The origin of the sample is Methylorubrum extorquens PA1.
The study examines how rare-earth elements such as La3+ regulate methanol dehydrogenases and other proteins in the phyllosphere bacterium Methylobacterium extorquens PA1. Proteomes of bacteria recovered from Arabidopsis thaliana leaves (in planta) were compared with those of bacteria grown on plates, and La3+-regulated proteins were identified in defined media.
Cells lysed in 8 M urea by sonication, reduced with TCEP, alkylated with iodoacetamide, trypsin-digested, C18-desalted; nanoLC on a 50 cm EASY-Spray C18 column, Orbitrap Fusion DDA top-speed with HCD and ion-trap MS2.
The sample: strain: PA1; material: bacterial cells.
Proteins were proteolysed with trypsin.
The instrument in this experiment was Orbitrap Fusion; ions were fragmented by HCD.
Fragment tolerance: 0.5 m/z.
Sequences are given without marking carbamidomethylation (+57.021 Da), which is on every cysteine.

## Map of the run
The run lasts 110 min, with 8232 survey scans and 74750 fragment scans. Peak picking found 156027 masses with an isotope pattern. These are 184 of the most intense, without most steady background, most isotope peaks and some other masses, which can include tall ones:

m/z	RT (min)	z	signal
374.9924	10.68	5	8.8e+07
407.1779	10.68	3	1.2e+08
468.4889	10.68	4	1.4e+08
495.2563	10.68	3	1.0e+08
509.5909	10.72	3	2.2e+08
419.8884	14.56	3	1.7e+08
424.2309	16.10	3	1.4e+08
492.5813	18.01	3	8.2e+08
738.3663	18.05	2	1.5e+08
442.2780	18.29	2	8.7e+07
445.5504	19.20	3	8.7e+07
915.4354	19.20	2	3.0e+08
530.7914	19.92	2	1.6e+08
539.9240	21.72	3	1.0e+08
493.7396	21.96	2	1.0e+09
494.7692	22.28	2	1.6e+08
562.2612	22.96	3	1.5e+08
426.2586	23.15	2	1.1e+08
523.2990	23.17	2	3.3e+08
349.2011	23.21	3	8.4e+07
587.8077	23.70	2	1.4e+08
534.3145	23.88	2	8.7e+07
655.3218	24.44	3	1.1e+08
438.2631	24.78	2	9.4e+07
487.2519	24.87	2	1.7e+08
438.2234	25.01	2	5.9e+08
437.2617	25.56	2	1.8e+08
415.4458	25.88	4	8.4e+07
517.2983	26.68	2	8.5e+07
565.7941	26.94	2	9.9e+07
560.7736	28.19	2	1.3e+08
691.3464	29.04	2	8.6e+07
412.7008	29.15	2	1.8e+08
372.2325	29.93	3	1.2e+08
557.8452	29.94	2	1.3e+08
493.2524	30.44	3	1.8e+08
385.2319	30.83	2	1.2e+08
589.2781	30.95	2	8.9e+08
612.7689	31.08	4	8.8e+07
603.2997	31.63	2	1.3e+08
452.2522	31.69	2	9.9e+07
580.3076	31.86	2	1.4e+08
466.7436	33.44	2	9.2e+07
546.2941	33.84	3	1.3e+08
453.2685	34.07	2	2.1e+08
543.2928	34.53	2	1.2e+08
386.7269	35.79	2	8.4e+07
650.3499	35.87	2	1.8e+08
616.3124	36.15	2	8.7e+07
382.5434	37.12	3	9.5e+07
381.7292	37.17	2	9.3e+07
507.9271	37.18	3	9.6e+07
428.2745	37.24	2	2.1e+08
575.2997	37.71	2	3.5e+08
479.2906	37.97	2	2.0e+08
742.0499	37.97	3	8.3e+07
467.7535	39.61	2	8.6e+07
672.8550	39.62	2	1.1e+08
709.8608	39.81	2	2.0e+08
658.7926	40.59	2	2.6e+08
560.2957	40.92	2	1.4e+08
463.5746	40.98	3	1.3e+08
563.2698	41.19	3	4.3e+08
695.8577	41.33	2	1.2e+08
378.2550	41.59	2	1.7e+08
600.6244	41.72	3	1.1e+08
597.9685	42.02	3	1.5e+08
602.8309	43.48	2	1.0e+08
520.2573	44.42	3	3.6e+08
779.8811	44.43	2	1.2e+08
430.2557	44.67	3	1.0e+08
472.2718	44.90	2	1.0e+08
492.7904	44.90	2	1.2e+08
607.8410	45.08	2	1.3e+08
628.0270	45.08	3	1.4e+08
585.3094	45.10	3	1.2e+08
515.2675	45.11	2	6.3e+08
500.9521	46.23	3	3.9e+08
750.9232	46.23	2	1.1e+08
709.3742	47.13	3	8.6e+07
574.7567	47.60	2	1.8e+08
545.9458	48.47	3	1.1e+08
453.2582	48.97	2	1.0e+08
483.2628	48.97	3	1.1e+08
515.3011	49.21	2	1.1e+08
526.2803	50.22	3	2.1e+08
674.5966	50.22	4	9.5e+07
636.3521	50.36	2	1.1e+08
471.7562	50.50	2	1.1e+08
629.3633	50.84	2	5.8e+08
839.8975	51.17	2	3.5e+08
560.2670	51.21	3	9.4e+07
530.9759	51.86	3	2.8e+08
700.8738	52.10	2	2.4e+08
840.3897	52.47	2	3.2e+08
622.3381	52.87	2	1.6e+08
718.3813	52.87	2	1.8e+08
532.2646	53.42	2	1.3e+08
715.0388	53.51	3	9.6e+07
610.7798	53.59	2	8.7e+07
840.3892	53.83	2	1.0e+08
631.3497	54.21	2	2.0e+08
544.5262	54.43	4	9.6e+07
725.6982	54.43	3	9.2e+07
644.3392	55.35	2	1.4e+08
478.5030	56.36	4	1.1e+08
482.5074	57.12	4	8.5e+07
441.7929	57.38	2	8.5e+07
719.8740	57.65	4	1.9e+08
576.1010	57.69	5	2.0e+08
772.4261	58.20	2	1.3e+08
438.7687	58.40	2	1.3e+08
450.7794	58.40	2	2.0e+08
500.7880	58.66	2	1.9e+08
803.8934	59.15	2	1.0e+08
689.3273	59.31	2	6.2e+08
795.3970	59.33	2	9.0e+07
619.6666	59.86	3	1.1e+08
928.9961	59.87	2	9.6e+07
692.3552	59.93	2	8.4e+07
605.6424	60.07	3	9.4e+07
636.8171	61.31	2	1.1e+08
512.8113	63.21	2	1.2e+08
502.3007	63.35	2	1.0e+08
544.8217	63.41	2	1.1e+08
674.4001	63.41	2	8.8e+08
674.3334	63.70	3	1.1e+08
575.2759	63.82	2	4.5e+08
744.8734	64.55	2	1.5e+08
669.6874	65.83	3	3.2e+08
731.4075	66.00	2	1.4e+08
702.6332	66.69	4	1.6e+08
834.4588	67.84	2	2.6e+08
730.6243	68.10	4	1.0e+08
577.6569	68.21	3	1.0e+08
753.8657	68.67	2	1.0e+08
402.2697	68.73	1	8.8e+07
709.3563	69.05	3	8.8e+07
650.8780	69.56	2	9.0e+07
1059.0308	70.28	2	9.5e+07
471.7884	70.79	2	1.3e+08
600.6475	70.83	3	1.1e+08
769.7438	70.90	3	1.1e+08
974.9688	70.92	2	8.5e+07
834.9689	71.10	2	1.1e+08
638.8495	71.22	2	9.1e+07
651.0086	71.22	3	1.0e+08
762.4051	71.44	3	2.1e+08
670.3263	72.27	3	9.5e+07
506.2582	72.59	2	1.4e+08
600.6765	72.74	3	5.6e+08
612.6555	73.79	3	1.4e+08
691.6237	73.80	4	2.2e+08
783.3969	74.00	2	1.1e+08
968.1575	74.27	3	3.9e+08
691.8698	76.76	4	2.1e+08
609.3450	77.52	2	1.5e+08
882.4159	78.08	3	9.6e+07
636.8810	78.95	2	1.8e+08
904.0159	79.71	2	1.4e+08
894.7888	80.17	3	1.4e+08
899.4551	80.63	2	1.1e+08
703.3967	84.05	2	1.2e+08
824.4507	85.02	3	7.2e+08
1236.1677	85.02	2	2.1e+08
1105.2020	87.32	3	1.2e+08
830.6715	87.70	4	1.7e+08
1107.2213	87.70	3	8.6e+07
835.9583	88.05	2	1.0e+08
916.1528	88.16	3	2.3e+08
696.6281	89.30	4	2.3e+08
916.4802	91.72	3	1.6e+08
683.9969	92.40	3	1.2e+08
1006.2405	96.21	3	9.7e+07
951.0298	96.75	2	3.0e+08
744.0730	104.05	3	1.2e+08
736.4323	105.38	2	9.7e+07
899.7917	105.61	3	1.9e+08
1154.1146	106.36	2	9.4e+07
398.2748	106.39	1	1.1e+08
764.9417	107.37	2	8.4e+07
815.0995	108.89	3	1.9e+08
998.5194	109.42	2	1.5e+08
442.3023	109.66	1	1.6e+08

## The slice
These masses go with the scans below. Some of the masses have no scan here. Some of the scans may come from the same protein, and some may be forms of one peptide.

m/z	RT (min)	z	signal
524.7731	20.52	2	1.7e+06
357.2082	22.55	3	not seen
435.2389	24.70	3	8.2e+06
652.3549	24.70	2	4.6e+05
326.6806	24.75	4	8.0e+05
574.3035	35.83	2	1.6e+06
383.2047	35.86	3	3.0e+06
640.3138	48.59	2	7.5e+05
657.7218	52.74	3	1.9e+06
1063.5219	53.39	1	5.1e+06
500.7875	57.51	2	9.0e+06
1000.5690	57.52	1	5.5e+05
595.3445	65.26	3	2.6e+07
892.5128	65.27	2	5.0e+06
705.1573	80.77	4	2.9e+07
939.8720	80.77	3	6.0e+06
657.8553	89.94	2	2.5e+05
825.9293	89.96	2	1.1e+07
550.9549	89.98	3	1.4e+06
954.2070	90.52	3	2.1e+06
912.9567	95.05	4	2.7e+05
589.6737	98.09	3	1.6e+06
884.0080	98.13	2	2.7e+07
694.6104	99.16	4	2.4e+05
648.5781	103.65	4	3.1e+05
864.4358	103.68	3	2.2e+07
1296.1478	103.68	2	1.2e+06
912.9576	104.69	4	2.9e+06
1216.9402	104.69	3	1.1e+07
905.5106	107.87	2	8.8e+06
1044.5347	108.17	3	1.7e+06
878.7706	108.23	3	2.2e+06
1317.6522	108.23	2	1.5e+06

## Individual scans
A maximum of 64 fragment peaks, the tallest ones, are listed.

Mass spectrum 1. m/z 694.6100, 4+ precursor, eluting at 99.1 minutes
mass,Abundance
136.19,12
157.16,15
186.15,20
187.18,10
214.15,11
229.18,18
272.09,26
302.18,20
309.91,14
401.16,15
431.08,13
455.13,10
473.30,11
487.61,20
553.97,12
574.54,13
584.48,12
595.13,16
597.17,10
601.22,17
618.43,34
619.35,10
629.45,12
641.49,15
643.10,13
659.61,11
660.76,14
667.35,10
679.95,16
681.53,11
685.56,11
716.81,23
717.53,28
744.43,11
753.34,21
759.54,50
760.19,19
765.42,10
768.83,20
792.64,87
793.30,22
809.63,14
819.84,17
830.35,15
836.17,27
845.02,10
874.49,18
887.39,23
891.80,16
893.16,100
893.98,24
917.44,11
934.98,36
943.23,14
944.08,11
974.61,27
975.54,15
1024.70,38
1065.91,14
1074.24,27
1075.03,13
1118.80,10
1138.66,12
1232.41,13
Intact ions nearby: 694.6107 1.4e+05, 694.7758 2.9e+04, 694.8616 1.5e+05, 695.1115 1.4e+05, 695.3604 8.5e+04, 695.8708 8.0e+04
Ion assignments: 618.43 y5, 309.91 y5²⁺, 717.53 y6 +V, 917.44 y8 +EA, 974.61 y9 +G, 943.23 y17²⁺, 1024.70 y18²⁺ +Y, 1074.24 y19²⁺ +V, 1138.66 y20²⁺ +E, 759.54 y20³⁺, 792.64 y21³⁺ +V, 157.16 b2 +VG, 272.09 b3 +D, 401.16 b4 +E, 809.63 b14²⁺, 845.02 b15²⁺ +A, 629.45 b6 or y17³⁺, 836.17 y15²⁺ or b15-H2O²⁺, 136.19 immonium Y, 619.35 y5+i, 975.54 y9+i
Proposed peptides:
  VGDEVEVYVDRIENALGEAVISRDK - 99%
From: 30S ribosomal protein S1 (rpsA, A0A1S1P200, Methylorubrum extorquens)

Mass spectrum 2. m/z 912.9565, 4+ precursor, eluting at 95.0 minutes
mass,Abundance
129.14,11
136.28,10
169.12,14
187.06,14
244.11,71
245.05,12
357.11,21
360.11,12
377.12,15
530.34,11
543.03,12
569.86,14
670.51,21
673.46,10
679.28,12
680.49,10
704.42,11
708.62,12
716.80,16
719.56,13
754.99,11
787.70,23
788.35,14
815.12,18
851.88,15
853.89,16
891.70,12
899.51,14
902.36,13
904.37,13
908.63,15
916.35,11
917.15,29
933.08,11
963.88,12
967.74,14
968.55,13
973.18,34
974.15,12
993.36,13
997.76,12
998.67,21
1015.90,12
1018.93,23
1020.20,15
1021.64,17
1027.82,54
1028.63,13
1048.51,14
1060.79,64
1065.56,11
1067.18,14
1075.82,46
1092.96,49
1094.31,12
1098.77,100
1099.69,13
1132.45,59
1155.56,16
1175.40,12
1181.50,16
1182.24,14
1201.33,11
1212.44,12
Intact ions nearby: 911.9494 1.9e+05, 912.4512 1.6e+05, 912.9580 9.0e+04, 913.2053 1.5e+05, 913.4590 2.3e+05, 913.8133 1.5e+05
Ion assignments: 719.56 y7, 1098.77 y10 +HEI, 670.51 y12²⁺ +LQ, 973.18 y17²⁺, 187.06 b2 +(+27.99)-SA, 244.11 b3 +G, 357.11 b4 +L, 902.36 b10, 1155.56 b22²⁺, 1212.44 b23²⁺ +L, 129.14 y1-H2O, 169.12 b2-H2O, 908.63 p-H2O⁴⁺, 1099.69 y10+i
Proposed peptides:
  (+27.99)-SAGLNVSSSAREDFAALLEESFLQHEITEGSVVK - 40%
  something unlisted - 60%
From: 30S ribosomal protein S1 (rpsA, A0A1S1P200, Methylorubrum extorquens), if the peptide is right

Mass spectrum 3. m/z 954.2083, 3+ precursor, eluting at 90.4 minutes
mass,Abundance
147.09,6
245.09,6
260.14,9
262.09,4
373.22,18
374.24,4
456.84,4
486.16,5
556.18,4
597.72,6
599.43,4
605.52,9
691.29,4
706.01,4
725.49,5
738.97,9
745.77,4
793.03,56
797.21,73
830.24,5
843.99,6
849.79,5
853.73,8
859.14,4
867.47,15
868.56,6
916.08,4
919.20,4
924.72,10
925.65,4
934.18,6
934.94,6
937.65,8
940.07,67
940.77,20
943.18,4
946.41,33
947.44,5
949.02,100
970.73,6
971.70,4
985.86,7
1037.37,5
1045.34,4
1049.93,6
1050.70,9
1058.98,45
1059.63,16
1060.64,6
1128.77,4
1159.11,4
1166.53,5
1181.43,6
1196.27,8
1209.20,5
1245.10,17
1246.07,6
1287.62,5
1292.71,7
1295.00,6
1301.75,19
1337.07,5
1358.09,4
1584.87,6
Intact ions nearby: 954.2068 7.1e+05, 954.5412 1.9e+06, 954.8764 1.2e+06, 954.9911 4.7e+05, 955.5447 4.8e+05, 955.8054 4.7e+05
Ion assignments: no assignments
Proposed peptides: no peptide assigned

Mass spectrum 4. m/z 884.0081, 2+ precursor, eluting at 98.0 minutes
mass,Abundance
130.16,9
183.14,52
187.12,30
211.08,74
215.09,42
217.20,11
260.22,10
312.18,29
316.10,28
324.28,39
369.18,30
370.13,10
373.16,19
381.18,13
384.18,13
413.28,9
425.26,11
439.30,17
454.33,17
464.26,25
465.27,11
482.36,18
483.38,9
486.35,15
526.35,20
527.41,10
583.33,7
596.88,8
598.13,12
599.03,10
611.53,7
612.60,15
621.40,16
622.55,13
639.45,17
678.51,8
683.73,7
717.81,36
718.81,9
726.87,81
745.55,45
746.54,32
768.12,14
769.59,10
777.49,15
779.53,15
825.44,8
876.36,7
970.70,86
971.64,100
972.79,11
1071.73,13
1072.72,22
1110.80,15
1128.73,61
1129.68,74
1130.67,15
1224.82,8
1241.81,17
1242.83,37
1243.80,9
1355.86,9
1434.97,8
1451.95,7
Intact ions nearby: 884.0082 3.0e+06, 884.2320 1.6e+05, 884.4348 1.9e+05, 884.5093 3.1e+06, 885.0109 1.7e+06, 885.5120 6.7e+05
Ion assignments: 260.22 y2 +LK, 745.55 y6, 970.70 y8 +PQ, 1071.73 y9 +T, 1128.73 y10 +G, 1241.81 y11 +L, 1451.95 y13 +PL, 726.87 y13²⁺, 215.09 b2 +DV, 316.10 b3 +T, 413.28 b4 +P, 526.35 b5 +L, 639.45 b6 +L, 130.16 y1-NH3, 1224.82 y11-NH3, 612.60 y11-H2O²⁺, 1434.97 y13-NH3, 768.12 y14-H2O²⁺, 621.40 b6-H2O, 678.51 b7-H2O, 779.53 b8-H2O, 187.12 a2, 611.53 a6
Proposed peptides:
  DVTPLLGTPQPFQILK - 99%
From: 30S ribosomal protein S1 (rpsA, A0A1S1P200, Methylorubrum extorquens)

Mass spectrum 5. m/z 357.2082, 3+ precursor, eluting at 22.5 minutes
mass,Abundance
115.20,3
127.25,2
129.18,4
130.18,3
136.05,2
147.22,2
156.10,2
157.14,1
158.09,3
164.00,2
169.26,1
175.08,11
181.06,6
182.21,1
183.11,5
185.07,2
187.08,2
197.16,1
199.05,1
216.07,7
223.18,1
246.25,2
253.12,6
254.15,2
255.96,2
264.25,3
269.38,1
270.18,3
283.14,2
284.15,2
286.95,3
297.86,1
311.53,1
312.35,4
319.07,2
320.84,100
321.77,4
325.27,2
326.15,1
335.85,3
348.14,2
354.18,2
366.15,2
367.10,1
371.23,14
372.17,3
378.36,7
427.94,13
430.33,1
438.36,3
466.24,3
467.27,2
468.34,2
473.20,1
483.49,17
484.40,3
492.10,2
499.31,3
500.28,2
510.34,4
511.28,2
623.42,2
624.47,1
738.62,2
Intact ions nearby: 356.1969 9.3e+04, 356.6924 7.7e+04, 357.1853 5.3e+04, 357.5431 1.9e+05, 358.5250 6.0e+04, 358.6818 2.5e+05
Ion assignments: 175.08 y1 +R, 371.23 y3 +PV, 264.25 y4²⁺ +R, 320.84 y5²⁺ +I, 378.36 y6²⁺ +D, 427.94 y7²⁺ +V, 216.07 b2 +SQ, 354.18 y3-NH3, 372.17 y3+i
Proposed peptides:
  SQVDIRPVR - 99%
From: 30S ribosomal protein S1 (rpsA, A0A1S1P200, Methylorubrum extorquens)

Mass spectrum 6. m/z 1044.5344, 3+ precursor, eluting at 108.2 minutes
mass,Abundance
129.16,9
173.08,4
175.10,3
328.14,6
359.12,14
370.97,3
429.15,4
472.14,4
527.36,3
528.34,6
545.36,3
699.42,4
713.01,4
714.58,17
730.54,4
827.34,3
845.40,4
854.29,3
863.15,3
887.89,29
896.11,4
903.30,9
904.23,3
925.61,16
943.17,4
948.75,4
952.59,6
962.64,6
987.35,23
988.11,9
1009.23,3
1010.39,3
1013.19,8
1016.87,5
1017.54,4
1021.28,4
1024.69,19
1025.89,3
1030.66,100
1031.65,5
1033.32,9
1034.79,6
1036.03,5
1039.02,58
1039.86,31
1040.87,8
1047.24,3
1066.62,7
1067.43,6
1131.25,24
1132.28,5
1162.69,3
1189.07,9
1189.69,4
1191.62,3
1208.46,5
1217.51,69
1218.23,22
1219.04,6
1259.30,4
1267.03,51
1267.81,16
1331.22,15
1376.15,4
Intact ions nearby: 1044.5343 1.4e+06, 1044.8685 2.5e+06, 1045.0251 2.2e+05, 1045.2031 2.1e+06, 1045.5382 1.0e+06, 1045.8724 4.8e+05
Ion assignments: 175.10 y1 +R, 545.36 y5, 714.58 y13²⁺, 903.30 y16²⁺ +YVD, 952.59 y17²⁺ +V, 1066.62 y19²⁺ +VE, 1131.25 y20²⁺ +E, 1189.07 y21²⁺ +D, 1217.51 y22²⁺ +G, 1267.03 y23²⁺ +V, 887.89 y24³⁺ +K, 925.61 y25³⁺ +L, 173.08 b1 +(+43.01)-E, 359.12 b3 +GE, 472.14 b4 +L, 699.42 b6 +KV, 527.36 y5-H2O, 528.34 y5-NH3, 854.29 b8-NH3, 987.35 b17²⁺ or y27³⁺
Proposed peptides:
  (+43.01)-EGELKVGDEVEVYVDRIENALGEAVISR - 80%
  something unlisted - 20%
From: 30S ribosomal protein S1 (rpsA, A0A1S1P200, Methylorubrum extorquens), if the peptide is right

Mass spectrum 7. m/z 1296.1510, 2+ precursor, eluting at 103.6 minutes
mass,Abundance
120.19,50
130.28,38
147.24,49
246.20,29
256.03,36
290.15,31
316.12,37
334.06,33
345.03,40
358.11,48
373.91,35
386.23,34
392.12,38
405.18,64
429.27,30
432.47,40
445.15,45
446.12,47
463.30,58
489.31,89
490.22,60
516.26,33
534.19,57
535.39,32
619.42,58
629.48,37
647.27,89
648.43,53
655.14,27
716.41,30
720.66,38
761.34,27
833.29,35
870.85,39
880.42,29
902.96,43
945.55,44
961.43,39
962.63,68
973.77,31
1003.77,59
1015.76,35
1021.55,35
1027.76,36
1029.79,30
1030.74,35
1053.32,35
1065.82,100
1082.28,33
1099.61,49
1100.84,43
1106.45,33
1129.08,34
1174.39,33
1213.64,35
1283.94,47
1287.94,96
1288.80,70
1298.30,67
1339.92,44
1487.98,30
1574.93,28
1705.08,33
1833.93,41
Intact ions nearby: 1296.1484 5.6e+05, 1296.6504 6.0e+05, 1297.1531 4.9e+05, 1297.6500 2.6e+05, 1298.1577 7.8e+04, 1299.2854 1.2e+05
Ion assignments: 147.24 y1 +K, 246.20 y2 +V, 432.47 y4 +SV, 489.31 y5 +G, 961.43 y9, 1339.92 y12 +LQH, 1029.79 y18²⁺, 1174.39 y21²⁺ +FAA, 392.12 b3 +EDF, 463.30 b4 +A, 534.19 b5 +A, 647.27 b6 +L, 880.42 b15²⁺, 445.15 b4-H2O, 516.26 b5-H2O, 120.19 immonium F
Proposed peptides:
  EDFAALLEESFLQHEITEGSVVK - 99%
From: 30S ribosomal protein S1 (rpsA, A0A1S1P200, Methylorubrum extorquens)

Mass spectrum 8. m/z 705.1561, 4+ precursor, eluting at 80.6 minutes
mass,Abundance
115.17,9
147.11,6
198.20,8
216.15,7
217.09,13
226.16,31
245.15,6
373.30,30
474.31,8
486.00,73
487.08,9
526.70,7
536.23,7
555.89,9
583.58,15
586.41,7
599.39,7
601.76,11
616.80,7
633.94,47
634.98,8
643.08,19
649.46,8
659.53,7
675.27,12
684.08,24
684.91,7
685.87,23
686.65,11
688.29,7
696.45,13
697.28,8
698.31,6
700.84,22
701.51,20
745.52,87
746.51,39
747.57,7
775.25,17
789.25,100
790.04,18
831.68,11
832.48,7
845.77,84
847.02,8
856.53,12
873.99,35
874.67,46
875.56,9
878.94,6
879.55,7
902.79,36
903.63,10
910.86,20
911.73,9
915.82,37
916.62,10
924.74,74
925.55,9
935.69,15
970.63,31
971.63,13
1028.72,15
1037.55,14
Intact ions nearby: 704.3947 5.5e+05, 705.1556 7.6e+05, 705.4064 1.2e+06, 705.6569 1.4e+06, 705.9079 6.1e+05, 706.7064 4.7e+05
Ion assignments: 147.11 y1 +K, 373.30 y3 +IL, 745.52 y6 +PFQ, 970.63 y8 +PQ, 486.00 y8²⁺, 216.15 b2 +SQ, 684.08 b12²⁺, 789.25 b14²⁺ +PL, 845.77 b15²⁺ +L, 873.99 b16²⁺ +G, 924.74 b17²⁺ +T, 1037.55 b19²⁺ +PQ, 856.53 y7-NH3, 198.20 b2-H2O, 915.82 b17-H2O²⁺, 700.84 p-H2O⁴⁺, 746.51 y6+i, 971.63 y8+i
Proposed peptides:
  SQVDIRPVRDVTPLLGTPQPFQILK - 99%
From: 30S ribosomal protein S1 (rpsA, A0A1S1P200, Methylorubrum extorquens)

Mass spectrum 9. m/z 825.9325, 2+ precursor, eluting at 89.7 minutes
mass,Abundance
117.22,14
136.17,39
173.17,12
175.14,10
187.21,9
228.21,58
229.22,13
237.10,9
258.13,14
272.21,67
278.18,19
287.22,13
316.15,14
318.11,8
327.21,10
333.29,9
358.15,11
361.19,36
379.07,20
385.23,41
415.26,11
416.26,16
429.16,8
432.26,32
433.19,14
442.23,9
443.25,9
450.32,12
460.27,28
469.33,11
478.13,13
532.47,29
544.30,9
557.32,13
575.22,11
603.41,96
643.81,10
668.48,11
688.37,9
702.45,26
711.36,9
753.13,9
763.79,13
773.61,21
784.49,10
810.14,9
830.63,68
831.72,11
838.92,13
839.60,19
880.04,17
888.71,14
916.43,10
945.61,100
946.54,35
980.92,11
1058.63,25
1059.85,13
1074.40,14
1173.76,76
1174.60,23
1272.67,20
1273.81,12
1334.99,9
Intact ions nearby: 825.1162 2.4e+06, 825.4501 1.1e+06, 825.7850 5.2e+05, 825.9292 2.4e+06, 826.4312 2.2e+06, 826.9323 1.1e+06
Ion assignments: 175.14 y1 +R, 272.21 y2 +P, 385.23 y3 +L, 532.47 y4 +F, 603.41 y5 +A, 702.45 y6 +V, 773.61 y7 +A, 830.63 y8 +G, 945.61 y9 +D, 1058.63 y10 +L, 1173.76 y11 +D, 1272.67 y12 +V, 278.18 b3 +GGY, 379.07 b4 +T, 478.13 b5 +V, 361.19 b4-H2O, 460.27 b5-H2O, 575.22 b6-H2O, 688.37 b7-H2O, 450.32 a5, 136.17 immonium Y, 831.72 y8+i, 946.54 y9+i, 1174.60 y11+i, 1273.81 y12+i
Proposed peptides:
  GGYTVDLDGAVAFLPR - 99%
From: 30S ribosomal protein S1 (rpsA, A0A1S1P200, Methylorubrum extorquens)

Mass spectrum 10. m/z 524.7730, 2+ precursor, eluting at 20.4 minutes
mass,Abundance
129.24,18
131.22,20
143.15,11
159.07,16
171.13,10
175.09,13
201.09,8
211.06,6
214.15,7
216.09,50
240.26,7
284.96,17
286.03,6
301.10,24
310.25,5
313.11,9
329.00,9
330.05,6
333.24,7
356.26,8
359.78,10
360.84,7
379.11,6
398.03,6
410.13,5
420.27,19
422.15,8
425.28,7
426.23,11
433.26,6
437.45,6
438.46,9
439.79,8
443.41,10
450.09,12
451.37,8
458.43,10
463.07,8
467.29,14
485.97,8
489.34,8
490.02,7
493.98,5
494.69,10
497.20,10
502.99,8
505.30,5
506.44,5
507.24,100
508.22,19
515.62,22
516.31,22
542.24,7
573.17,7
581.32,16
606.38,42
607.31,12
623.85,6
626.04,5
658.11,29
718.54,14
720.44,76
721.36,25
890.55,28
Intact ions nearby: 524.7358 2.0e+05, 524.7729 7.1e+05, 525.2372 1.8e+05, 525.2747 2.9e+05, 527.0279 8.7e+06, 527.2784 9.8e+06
Ion assignments: 175.09 y1 +R, 333.24 y3 +SA, 420.27 y4 +S, 507.24 y5 +S, 606.38 y6 +V, 720.44 y7 +N, 890.55 y9 +GL, 159.07 b2 +SA, 216.09 b3 +G, 542.24 b6 +LNV, 489.34 y5-H2O, 425.28 b5-H2O, 426.23 b5-NH3, 131.22 a2, 515.62 p-H2O²⁺, 508.22 y5+i, 607.31 y6+i, 721.36 y7+i
Proposed peptides:
  SAGLNVSSSAR - 99%
From: 30S ribosomal protein S1 (rpsA, A0A1S1P200, Methylorubrum extorquens)

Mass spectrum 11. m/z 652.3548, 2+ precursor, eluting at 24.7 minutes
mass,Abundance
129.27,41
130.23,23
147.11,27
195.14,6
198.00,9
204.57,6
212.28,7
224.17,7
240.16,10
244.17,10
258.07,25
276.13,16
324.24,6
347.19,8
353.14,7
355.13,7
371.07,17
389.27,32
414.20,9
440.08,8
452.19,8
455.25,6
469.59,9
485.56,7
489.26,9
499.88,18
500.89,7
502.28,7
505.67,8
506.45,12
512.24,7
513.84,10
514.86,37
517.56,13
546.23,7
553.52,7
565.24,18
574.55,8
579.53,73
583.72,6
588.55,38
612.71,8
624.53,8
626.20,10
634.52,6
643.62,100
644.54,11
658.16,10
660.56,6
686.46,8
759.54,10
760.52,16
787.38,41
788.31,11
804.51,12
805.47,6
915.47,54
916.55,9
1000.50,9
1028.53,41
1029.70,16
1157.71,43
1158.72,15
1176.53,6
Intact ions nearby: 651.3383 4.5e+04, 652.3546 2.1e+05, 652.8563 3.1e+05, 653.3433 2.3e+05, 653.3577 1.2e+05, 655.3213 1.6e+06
Ion assignments: 147.11 y1 +K, 276.13 y2 +E, 389.27 y3 +L, 574.55 y9²⁺, 502.28 b4, 787.38 b6 +WV, 915.47 b7 +K, 1028.53 b8 +L, 514.86 b8²⁺, 1157.71 b9 +E, 579.53 b9²⁺, 1000.50 y8-H2O, 129.27 a1 or y1-H2O, 258.07 a2 or y2-H2O, 643.62 p-H2O²⁺, 788.31 b6+i, 916.55 b7+i, 1029.70 b8+i, 1158.72 b9+i
Proposed peptides:
  REESWVKLEK - 99%
From: 30S ribosomal protein S1 (rpsA, A0A1S1P200, Methylorubrum extorquens)

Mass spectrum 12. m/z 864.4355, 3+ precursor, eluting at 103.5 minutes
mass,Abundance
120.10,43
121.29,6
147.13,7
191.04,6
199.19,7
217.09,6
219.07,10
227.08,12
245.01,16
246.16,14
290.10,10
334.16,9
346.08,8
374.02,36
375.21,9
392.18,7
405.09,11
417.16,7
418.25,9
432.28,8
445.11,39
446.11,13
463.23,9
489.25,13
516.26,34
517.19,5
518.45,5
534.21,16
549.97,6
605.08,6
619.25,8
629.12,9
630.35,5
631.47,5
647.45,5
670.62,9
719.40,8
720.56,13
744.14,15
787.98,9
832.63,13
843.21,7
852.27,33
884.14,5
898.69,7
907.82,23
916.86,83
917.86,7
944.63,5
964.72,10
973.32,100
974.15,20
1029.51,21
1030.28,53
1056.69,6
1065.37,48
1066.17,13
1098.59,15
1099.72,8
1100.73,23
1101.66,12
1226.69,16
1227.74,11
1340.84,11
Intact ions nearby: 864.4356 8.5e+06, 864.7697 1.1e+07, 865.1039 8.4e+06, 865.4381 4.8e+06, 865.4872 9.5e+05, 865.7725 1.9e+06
Same neutral mass as scan 7, in a different charge state and at about the same time. Recurring here: that scan's b3, b4, b5, b6, y1, y4, y5 and y18²⁺.
Ion assignments: 147.13 y1 +K, 432.28 y4 +SVV, 489.25 y5 +G, 719.40 y7 +TE, 832.63 y8 +I, 1098.59 y10 +HE, 549.97 y10²⁺, 1226.69 y11 +Q, 670.62 y12²⁺ +L, 744.14 y13²⁺ +F, 852.27 y15²⁺ +ES, 916.86 y16²⁺ +E, 973.32 y17²⁺ +L, 1029.51 y18²⁺ +L, 1065.37 y19²⁺ +A, 1100.73 y20²⁺ +A, 245.01 b2 +ED, 392.18 b3 +F, 463.23 b4 +A, 534.21 b5 +A, 647.45 b6 +L, 944.63 y9-NH3, 227.08 b2-H2O, 374.02 b3-H2O, 516.26 b5-H2O, 217.09 a2, 619.25 a6, 445.11 b4-H2O or b8²⁺, 120.10 immonium F, 375.21 b3-H2O+i, 517.19 b5-H2O+i, 1099.72 y10+i, 1227.74 y11+i
Proposed peptides:
  EDFAALLEESFLQHEITEGSVVK - 99%
From: 30S ribosomal protein S1 (rpsA, A0A1S1P200, Methylorubrum extorquens)

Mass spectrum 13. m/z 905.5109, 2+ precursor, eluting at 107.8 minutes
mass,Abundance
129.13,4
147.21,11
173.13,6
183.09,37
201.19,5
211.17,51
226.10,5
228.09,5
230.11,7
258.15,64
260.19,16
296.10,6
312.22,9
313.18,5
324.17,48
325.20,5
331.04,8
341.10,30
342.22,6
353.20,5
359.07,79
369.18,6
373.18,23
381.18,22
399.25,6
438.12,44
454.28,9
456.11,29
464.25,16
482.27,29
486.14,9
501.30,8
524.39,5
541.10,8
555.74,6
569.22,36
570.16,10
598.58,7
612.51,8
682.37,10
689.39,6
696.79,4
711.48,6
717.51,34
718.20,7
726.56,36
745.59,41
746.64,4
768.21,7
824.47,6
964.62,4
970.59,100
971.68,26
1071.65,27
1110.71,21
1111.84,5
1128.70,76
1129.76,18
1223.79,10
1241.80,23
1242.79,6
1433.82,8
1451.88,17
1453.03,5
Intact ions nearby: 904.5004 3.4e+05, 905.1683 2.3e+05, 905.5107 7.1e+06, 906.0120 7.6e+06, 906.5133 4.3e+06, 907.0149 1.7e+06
Against scan 4, the neutral mass is about 43.01 Da heavier. The peaks in common include that scan's y2, y6, y8, y9, y10, y11, y13 and y13²⁺. Shifted by that mass: that scan's b2 to 258.15, b3 to 359.07, b4 to 456.11, b5 to 569.22, b6 to 682.37.
Ion assignments: 147.21 y1 +K, 260.19 y2 +L, 373.18 y3 +I, 501.30 y4 +Q, 745.59 y6 +PF, 970.59 y8 +PQ, 486.14 y8²⁺, 1071.65 y9 +T, 1128.70 y10 +G, 1241.80 y11 +L, 1451.88 y13 +PL, 726.56 y13²⁺, 258.15 b2 +(+43.01)-DV, 359.07 b3 +T, 456.11 b4 +P, 569.22 b5 +L, 682.37 b6 +L, 129.13 y1-H2O, 1110.71 y10-H2O, 1223.79 y11-H2O, 612.51 y11-H2O²⁺, 1433.82 y13-H2O, 717.51 y13-H2O²⁺, 341.10 b3-H2O, 438.12 b4-H2O, 230.11 a2, 331.04 a3, 711.48 a7, 570.16 b5+i, 746.64 y6+i, 971.68 y8+i, 1111.84 y10-H2O+i, 1129.76 y10+i, 1242.79 y11+i, 1453.03 y13+i
Proposed peptides:
  (+43.01)-DVTPLLGTPQPFQILK - 90%
From: 30S ribosomal protein S1 (rpsA, A0A1S1P200, Methylorubrum extorquens)

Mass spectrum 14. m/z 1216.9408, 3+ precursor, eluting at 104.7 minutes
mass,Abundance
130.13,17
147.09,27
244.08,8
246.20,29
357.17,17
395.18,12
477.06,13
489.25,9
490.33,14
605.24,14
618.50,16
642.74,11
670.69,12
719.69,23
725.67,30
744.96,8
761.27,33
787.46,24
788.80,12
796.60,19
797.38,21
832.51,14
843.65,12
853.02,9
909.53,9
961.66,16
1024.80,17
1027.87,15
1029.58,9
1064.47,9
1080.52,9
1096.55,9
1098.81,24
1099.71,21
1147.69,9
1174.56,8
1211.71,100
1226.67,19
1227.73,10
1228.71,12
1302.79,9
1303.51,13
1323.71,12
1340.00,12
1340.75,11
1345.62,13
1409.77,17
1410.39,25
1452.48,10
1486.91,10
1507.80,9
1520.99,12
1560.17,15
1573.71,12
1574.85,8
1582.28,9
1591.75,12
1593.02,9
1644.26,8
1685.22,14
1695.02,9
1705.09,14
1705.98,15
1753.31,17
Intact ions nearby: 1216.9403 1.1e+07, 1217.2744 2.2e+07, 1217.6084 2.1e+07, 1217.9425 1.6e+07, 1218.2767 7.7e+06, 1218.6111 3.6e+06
Relative to scan 7, this peptide measures about 1057.51 Da heavier. Shared peaks include that scan's y1, y2, y5, y9 and y21²⁺. Shifted by that mass: that scan's b5 to 1591.75 (b16 here).
Ion assignments: 147.09 y1 +K, 246.20 y2 +V, 489.25 y5 +GSV, 618.50 y6 +E, 832.51 y8 +IT, 961.66 y9 +E, 1226.67 y11 +QH, 670.69 y12²⁺ +L, 1486.91 y13 +F, 1174.56 y21²⁺, 244.08 b3 +(+27.99)-SAG, 357.17 b4 +L, 1302.79 b13, 725.67 b14²⁺ +F, 761.27 b15²⁺ +A, 1591.75 b16 +A, 796.60 b16²⁺, 853.02 b17²⁺ +L, 909.53 b18²⁺ +L, 130.13 y1-NH3, 1080.52 y10-H2O, 787.46 y14²⁺ or b16-H2O²⁺, 1029.58 y18²⁺ or b20-H2O²⁺, 1573.71 y14 or b16-H2O, 1227.73 y11+i
Proposed peptides:
  (+27.99)-SAGLNVSSSAREDFAALLEESFLQHEITEGSVVK - 80%
  something unlisted - 20%
From: 30S ribosomal protein S1 (rpsA, A0A1S1P200, Methylorubrum extorquens), if the peptide is right

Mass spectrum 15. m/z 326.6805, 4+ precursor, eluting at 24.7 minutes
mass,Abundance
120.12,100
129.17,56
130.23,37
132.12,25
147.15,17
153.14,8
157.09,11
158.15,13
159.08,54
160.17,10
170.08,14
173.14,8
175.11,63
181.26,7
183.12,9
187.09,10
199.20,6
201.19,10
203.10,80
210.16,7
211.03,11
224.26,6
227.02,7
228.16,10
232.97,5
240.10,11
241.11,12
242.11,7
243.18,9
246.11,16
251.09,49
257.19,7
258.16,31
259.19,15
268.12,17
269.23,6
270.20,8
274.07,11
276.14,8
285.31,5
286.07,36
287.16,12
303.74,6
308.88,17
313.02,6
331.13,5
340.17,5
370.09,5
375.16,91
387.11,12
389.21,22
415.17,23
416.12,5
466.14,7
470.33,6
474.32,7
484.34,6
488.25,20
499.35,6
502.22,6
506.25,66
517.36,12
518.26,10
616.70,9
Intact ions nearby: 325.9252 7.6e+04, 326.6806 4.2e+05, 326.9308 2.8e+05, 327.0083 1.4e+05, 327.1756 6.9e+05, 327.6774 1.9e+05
Same neutral mass as scan 11, at another charge and at about the same time. Recurring here: scan 11's b4, y1, y2 and y3.
Ion assignments: 147.15 y1 +K, 276.14 y2 +E, 389.21 y3 +L, 517.36 y4 +K, 308.88 y5²⁺ +V, 286.07 b2 +RE, 415.17 b3 +E, 502.22 b4 +S, 499.35 y4-H2O, 258.16 a2, 129.17 a1 or y1-H2O, 159.08 immonium W, 416.12 b3+i
Proposed peptides:
  REESWVKLEK - 99%
From: 30S ribosomal protein S1 (rpsA, A0A1S1P200, Methylorubrum extorquens)

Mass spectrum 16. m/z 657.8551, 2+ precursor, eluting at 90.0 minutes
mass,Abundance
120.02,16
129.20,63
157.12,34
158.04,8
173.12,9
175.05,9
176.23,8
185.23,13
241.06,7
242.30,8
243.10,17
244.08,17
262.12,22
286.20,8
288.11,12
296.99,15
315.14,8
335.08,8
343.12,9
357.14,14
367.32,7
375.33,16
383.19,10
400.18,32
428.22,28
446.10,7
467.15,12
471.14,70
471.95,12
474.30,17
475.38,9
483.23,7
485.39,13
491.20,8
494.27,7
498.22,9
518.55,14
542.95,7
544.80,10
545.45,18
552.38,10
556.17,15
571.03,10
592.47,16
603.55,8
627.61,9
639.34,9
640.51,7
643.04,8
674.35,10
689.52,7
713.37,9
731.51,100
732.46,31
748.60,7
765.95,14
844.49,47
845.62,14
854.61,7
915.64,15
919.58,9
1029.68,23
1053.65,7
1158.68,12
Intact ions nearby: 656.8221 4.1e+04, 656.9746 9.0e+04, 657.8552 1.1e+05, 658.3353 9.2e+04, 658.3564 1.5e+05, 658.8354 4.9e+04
Ion assignments: 175.05 y1 +R, 262.12 y2 +S, 375.33 y3 +I, 474.30 y4 +V, 545.45 y5 +A, 674.35 y6 +E, 731.51 y7 +G, 844.49 y8 +L, 915.64 y9 +A, 1029.68 y10 +N, 1158.68 y11 +E, 157.12 b1 +(+43.01)-I, 286.20 b2 +E, 400.18 b3 +N, 471.14 b4 +A, 1053.65 b10, 244.08 y2-H2O, 713.37 y7-H2O, 383.19 b3-NH3, 129.20 a1, 471.95 b4+i, 732.46 y7+i, 845.62 y8+i
Proposed peptides:
  (+43.01)-IENALGEAVISR - 90%
From: 30S ribosomal protein S1 (rpsA, A0A1S1P200, Methylorubrum extorquens)

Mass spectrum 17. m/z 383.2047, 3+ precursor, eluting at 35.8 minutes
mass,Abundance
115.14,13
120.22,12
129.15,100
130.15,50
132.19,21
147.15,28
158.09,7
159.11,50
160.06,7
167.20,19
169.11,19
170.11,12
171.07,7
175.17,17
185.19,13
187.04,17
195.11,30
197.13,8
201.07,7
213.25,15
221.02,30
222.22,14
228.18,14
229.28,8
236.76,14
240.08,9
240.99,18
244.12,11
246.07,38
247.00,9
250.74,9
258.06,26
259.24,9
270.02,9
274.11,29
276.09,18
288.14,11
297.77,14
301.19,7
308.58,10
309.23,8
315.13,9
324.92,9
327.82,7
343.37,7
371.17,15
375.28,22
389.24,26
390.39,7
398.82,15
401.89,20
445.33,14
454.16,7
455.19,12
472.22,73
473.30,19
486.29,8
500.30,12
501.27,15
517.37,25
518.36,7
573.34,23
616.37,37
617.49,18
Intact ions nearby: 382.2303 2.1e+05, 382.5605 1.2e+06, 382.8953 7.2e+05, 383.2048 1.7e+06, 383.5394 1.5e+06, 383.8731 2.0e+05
Against scan 15, this peptide measures about 156.10 Da lighter. Recurring here: scan 15's y1, y2, y3 and y4.
Ion assignments: 147.15 y1 +K, 276.09 y2 +E, 389.24 y3 +L, 517.37 y4 +K, 616.37 y5 +V, 401.89 y6²⁺ +W, 445.33 y7²⁺ +S, 129.15 y1-H2O, 159.11 immonium W, 390.39 y3+i, 518.36 y4+i, 617.49 y5+i
Proposed peptides:
  EESWVKLEK - 99%
From: 30S ribosomal protein S1 (rpsA, A0A1S1P200, Methylorubrum extorquens)

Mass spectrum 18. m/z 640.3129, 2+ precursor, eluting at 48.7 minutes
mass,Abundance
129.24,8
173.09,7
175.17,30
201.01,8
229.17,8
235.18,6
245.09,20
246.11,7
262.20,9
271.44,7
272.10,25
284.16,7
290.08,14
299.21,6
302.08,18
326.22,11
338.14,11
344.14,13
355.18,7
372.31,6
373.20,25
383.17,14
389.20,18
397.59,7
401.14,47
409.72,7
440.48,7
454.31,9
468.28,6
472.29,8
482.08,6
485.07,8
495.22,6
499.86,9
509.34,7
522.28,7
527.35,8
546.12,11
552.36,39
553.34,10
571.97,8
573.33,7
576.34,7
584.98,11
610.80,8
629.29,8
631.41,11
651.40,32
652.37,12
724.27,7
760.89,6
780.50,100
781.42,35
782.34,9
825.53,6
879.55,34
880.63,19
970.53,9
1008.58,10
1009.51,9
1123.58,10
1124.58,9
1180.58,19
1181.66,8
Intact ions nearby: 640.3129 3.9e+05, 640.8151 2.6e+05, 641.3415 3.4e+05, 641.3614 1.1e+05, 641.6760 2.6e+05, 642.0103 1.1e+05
Compared with scan 1, the neutral mass is about 1495.80 Da lighter. Shared peaks include scan 1's b3 and b4. Shifted by that mass, divided by the ion's charge: that scan's y19²⁺ to 326.22 (y5²⁺ here).
Ion assignments: 175.17 y1 +R, 290.08 y2 +D, 389.20 y3 +V, 552.36 y4 +Y, 651.40 y5 +V, 326.22 y5²⁺, 780.50 y6 +E, 879.55 y7 +V, 440.48 y7²⁺, 1008.58 y8 +E, 1123.58 y9 +D, 1180.58 y10 +G, 272.10 b3 +VGD, 401.14 b4 +E, 629.29 b6 +VE, 372.31 y3-NH3, 383.17 b4-H2O, 129.24 a2, 373.20 a4, 472.29 a5, 631.41 p-H2O²⁺, 553.34 y4+i, 652.37 y5+i, 781.42 y6+i, 880.63 y7+i, 1181.66 y10+i
Proposed peptides:
  VGDEVEVYVDR - 99%
From: 30S ribosomal protein S1 (rpsA, A0A1S1P200, Methylorubrum extorquens)

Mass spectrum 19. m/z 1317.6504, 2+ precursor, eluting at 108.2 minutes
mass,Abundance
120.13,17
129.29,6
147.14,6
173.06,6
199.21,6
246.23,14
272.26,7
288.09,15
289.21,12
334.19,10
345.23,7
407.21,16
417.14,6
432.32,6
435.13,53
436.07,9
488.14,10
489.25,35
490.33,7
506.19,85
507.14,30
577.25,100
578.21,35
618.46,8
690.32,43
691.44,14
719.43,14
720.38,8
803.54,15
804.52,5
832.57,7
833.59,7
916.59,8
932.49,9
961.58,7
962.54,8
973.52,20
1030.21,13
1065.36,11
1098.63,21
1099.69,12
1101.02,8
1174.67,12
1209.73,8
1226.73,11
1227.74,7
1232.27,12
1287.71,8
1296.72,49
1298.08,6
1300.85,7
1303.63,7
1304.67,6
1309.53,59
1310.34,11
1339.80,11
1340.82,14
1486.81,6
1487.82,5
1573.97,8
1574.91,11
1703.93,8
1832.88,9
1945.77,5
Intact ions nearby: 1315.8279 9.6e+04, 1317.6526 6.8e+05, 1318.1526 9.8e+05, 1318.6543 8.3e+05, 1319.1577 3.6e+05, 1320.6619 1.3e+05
Against scan 7, this peptide measures about 43.00 Da heavier. The peaks in common include scan 7's y1, y2, y4, y5, y9 and y12. Moved by the same mass: that scan's b3 to 435.13, b4 to 506.19, b5 to 577.25, b6 to 690.32.
Ion assignments: 147.14 y1 +K, 246.23 y2 +V, 345.23 y3 +V, 432.32 y4 +S, 489.25 y5 +G, 618.46 y6 +E, 719.43 y7 +T, 832.57 y8 +I, 961.58 y9 +E, 1098.63 y10 +H, 1226.73 y11 +Q, 1339.80 y12 +L, 1486.81 y13 +F, 1573.97 y14 +S, 916.59 y16²⁺ +EE, 1065.36 y19²⁺ +ALL, 1101.02 y20²⁺ +A, 173.06 b1 +(+43.01)-E, 288.09 b2 +D, 435.13 b3 +F, 506.19 b4 +A, 577.25 b5 +A, 690.32 b6 +L, 803.54 b7 +L, 932.49 b8 +E, 1209.73 y11-NH3, 417.14 b3-H2O, 488.14 b4-H2O, 407.21 a3, 1309.53 p-NH3²⁺, 120.13 immonium F, 436.07 b3+i, 490.33 y5+i, 507.14 b4+i, 578.21 b5+i, 691.44 b6+i, 720.38 y7+i, 804.52 b7+i, 1099.69 y10+i, 1227.74 y11+i, 1487.82 y13+i
Proposed peptides:
  (+43.01)-EDFAALLEESFLQHEITEGSVVK - 90%
From: 30S ribosomal protein S1 (rpsA, A0A1S1P200, Methylorubrum extorquens)

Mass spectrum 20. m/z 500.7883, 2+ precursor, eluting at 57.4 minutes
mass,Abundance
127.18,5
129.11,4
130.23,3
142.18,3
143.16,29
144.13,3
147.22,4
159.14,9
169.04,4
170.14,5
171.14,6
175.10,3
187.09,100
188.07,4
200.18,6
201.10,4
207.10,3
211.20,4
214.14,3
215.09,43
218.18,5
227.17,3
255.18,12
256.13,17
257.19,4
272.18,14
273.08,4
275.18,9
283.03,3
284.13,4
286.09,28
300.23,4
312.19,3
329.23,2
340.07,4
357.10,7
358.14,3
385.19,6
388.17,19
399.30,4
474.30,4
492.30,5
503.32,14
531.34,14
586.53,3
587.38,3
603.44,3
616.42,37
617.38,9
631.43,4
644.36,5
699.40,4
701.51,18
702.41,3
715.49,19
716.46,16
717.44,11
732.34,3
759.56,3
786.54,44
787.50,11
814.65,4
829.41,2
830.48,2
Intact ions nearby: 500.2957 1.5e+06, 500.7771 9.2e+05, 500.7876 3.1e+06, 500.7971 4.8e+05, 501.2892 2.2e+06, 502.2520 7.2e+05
Ion assignments: 147.22 y1 +K, 218.18 y2 +A, 275.18 y3 +G, 388.17 y4 +I, 503.32 y5 +D, 616.42 y6 +I, 715.49 y7 +V, 786.54 y8 +A, 215.09 b2 +DV, 286.09 b3 +A, 385.19 b4 +V, 129.11 y1-H2O, 200.18 y2-H2O, 187.09 a2, 617.38 y6+i, 787.50 y8+i
Proposed peptides:
  DVAVIDIGAK - 99%
From: 30S ribosomal protein S1 (rpsA, A0A1S1P200, Methylorubrum extorquens)

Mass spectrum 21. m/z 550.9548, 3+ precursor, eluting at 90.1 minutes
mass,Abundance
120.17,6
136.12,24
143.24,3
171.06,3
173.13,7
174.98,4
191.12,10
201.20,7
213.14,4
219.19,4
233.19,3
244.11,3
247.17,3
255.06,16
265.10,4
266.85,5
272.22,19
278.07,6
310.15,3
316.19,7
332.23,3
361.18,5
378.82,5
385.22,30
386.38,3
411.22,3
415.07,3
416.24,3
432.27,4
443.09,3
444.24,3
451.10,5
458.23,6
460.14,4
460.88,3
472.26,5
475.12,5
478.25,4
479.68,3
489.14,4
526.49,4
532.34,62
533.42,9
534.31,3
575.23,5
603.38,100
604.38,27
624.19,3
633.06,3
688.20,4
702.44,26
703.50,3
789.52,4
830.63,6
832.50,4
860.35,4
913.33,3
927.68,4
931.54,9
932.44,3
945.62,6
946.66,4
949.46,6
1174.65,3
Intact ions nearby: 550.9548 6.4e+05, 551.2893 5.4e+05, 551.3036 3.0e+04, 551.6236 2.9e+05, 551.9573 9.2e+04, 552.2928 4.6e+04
The same neutral mass as scan 9, at another charge and at about the same time. The peaks in common include that scan's b5, y2, y3, y4, y5, y6, y8 and y9.
Ion assignments: 272.22 y2 +PR, 385.22 y3 +L, 532.34 y4 +F, 603.38 y5 +A, 702.44 y6 +V, 830.63 y8 +GA, 945.62 y9 +D, 278.07 b3 +GGY, 478.25 b5 +TV, 411.22 b8²⁺ +DLD, 949.46 b10 +GA, 255.06 y2-NH3, 361.18 b4-H2O, 575.23 b6-H2O, 860.35 b9-H2O, 931.54 b10-H2O, 120.17 immonium F, 136.12 immonium Y, 386.38 y3+i, 533.42 y4+i, 604.38 y5+i, 703.50 y6+i, 932.44 b10-H2O+i, 946.66 y9+i
Proposed peptides:
  GGYTVDLDGAVAFLPR - 99%
From: 30S ribosomal protein S1 (rpsA, A0A1S1P200, Methylorubrum extorquens)

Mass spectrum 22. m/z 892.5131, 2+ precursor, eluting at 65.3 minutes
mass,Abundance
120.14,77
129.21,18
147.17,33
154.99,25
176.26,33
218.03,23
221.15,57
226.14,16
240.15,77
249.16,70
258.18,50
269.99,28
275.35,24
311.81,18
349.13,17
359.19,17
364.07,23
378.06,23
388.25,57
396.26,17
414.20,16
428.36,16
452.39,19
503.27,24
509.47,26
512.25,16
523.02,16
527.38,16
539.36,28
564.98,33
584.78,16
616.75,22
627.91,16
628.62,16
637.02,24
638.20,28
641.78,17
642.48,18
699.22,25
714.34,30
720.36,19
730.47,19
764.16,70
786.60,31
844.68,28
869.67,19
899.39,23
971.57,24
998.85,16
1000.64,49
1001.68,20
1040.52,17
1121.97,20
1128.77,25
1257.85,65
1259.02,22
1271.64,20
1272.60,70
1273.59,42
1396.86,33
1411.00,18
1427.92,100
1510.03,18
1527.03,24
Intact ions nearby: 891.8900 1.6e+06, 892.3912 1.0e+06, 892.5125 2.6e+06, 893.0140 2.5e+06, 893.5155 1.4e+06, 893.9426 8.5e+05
Against scan 20, the neutral mass is about 783.45 Da heavier. Shared peaks include that scan's y1, y3, y4, y5 and y8.
Ion assignments: 147.17 y1 +K, 275.35 y3 +GA, 388.25 y4 +I, 503.27 y5 +D, 786.60 y8 +AVI, 1000.64 y10 +DV, 1128.77 y11 +K, 564.98 y11²⁺, 1257.85 y12 +E, 1427.92 y14 +GI, 1527.03 y15 +V, 764.16 y15²⁺, 258.18 b3 +GTV, 414.20 b5 +VG, 527.38 b6 +I, 1396.86 b14, 129.21 y1-H2O, 240.15 b3-H2O, 396.26 b5-H2O, 509.47 b6-H2O, 1001.68 y10+i, 1259.02 y12+i
Proposed peptides:
  GTVVGIEKDVAVIDIGAK - 99%
From: 30S ribosomal protein S1 (rpsA, A0A1S1P200, Methylorubrum extorquens)

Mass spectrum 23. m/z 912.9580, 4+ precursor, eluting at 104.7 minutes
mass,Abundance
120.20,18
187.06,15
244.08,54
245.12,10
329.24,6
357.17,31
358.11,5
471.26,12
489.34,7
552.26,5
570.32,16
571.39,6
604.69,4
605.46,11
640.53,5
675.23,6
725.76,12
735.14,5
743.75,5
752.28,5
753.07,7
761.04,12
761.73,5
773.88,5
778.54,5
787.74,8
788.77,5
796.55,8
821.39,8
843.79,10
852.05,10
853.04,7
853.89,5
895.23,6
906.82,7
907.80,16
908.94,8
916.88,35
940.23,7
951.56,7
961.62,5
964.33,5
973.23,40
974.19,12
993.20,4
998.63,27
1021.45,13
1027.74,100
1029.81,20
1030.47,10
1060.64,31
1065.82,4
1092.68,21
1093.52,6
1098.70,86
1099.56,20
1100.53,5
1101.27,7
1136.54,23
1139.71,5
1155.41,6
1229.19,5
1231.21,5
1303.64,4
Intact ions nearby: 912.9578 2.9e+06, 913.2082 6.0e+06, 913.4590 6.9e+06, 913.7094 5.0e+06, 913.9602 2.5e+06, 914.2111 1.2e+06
Against scan 12, this peptide measures about 1057.52 Da heavier. Shared peaks include scan 12's y5, y10, y15²⁺ and y17²⁺.
Ion assignments: 489.34 y5, 961.62 y9, 1098.70 y10 +H, 852.05 y15²⁺, 973.23 y17²⁺ +LE, 1060.64 y29³⁺, 187.06 b2 +(+27.99)-SA, 244.08 b3 +G, 357.17 b4 +L, 471.26 b5 +N, 570.32 b6 +V, 725.76 b14²⁺, 761.04 b15²⁺ +A, 796.55 b16²⁺ +A, 552.26 b6-H2O, 916.88 y24³⁺ or y16²⁺, 1029.81 y18²⁺ or b20-H2O²⁺, 1030.47 a11 or b20-NH3²⁺, 120.20 immonium F, 358.11 b4+i, 571.39 b6+i, 1099.56 y10+i
Proposed peptides:
  (+27.99)-SAGLNVSSSAREDFAALLEESFLQHEITEGSVVK - 90%
From: 30S ribosomal protein S1 (rpsA, A0A1S1P200, Methylorubrum extorquens)

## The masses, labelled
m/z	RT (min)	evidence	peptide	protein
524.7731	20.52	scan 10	SAGLNVSSSAR	rpsA
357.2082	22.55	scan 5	SQVDIRPVR	rpsA
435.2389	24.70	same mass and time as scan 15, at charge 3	REESWVKLEK	rpsA
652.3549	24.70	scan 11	REESWVKLEK	rpsA
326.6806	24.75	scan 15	REESWVKLEK	rpsA
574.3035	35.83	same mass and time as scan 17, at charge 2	EESWVKLEK	rpsA
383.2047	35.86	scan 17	EESWVKLEK	rpsA
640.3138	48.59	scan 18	VGDEVEVYVDR	rpsA
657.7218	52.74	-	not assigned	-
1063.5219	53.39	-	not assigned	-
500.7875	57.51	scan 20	DVAVIDIGAK	rpsA
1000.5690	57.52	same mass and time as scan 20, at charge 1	DVAVIDIGAK	rpsA
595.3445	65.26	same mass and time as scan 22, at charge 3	GTVVGIEKDVAVIDIGAK	rpsA
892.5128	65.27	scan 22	GTVVGIEKDVAVIDIGAK	rpsA
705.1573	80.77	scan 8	SQVDIRPVRDVTPLLGTPQPFQILK	rpsA
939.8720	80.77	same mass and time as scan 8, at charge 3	SQVDIRPVRDVTPLLGTPQPFQILK	rpsA
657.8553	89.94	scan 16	(+43.01)-IENALGEAVISR	rpsA
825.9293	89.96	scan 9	GGYTVDLDGAVAFLPR	rpsA
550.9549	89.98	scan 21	GGYTVDLDGAVAFLPR	rpsA
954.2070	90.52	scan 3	not assigned	-
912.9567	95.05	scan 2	(+27.99)-SAGLNVSSSAREDFAALLEESFLQHEITEGSVVK (only a guess)	rpsA, if the peptide is right
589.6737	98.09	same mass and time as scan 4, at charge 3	DVTPLLGTPQPFQILK	rpsA
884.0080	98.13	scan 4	DVTPLLGTPQPFQILK	rpsA
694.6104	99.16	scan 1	VGDEVEVYVDRIENALGEAVISRDK	rpsA
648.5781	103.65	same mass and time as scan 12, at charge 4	EDFAALLEESFLQHEITEGSVVK	rpsA
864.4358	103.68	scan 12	EDFAALLEESFLQHEITEGSVVK	rpsA
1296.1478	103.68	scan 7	EDFAALLEESFLQHEITEGSVVK	rpsA
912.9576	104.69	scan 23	(+27.99)-SAGLNVSSSAREDFAALLEESFLQHEITEGSVVK	rpsA
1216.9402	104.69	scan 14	(+27.99)-SAGLNVSSSAREDFAALLEESFLQHEITEGSVVK (uncertain)	rpsA, if the peptide is right
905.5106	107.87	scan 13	(+43.01)-DVTPLLGTPQPFQILK	rpsA
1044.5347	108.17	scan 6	(+43.01)-EGELKVGDEVEVYVDRIENALGEAVISR (uncertain)	rpsA, if the peptide is right
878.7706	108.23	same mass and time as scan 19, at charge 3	(+43.01)-EDFAALLEESFLQHEITEGSVVK	rpsA
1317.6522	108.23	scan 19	(+43.01)-EDFAALLEESFLQHEITEGSVVK	rpsA

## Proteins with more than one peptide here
- Scans 1, 4, 5, 7, 8, 9, 10, 11, 12, 13, 15, 16, 17, 18, 19, 20, 21, 22 and 23: 14 peptides of 30S ribosomal protein S1 (rpsA, A0A1S1P200, Methylorubrum extorquens). These scans cover residues 2-53, 74-98, 101-110 and 128-168 of its 570 residues. Scans 2, 6 and 14 may belong here too.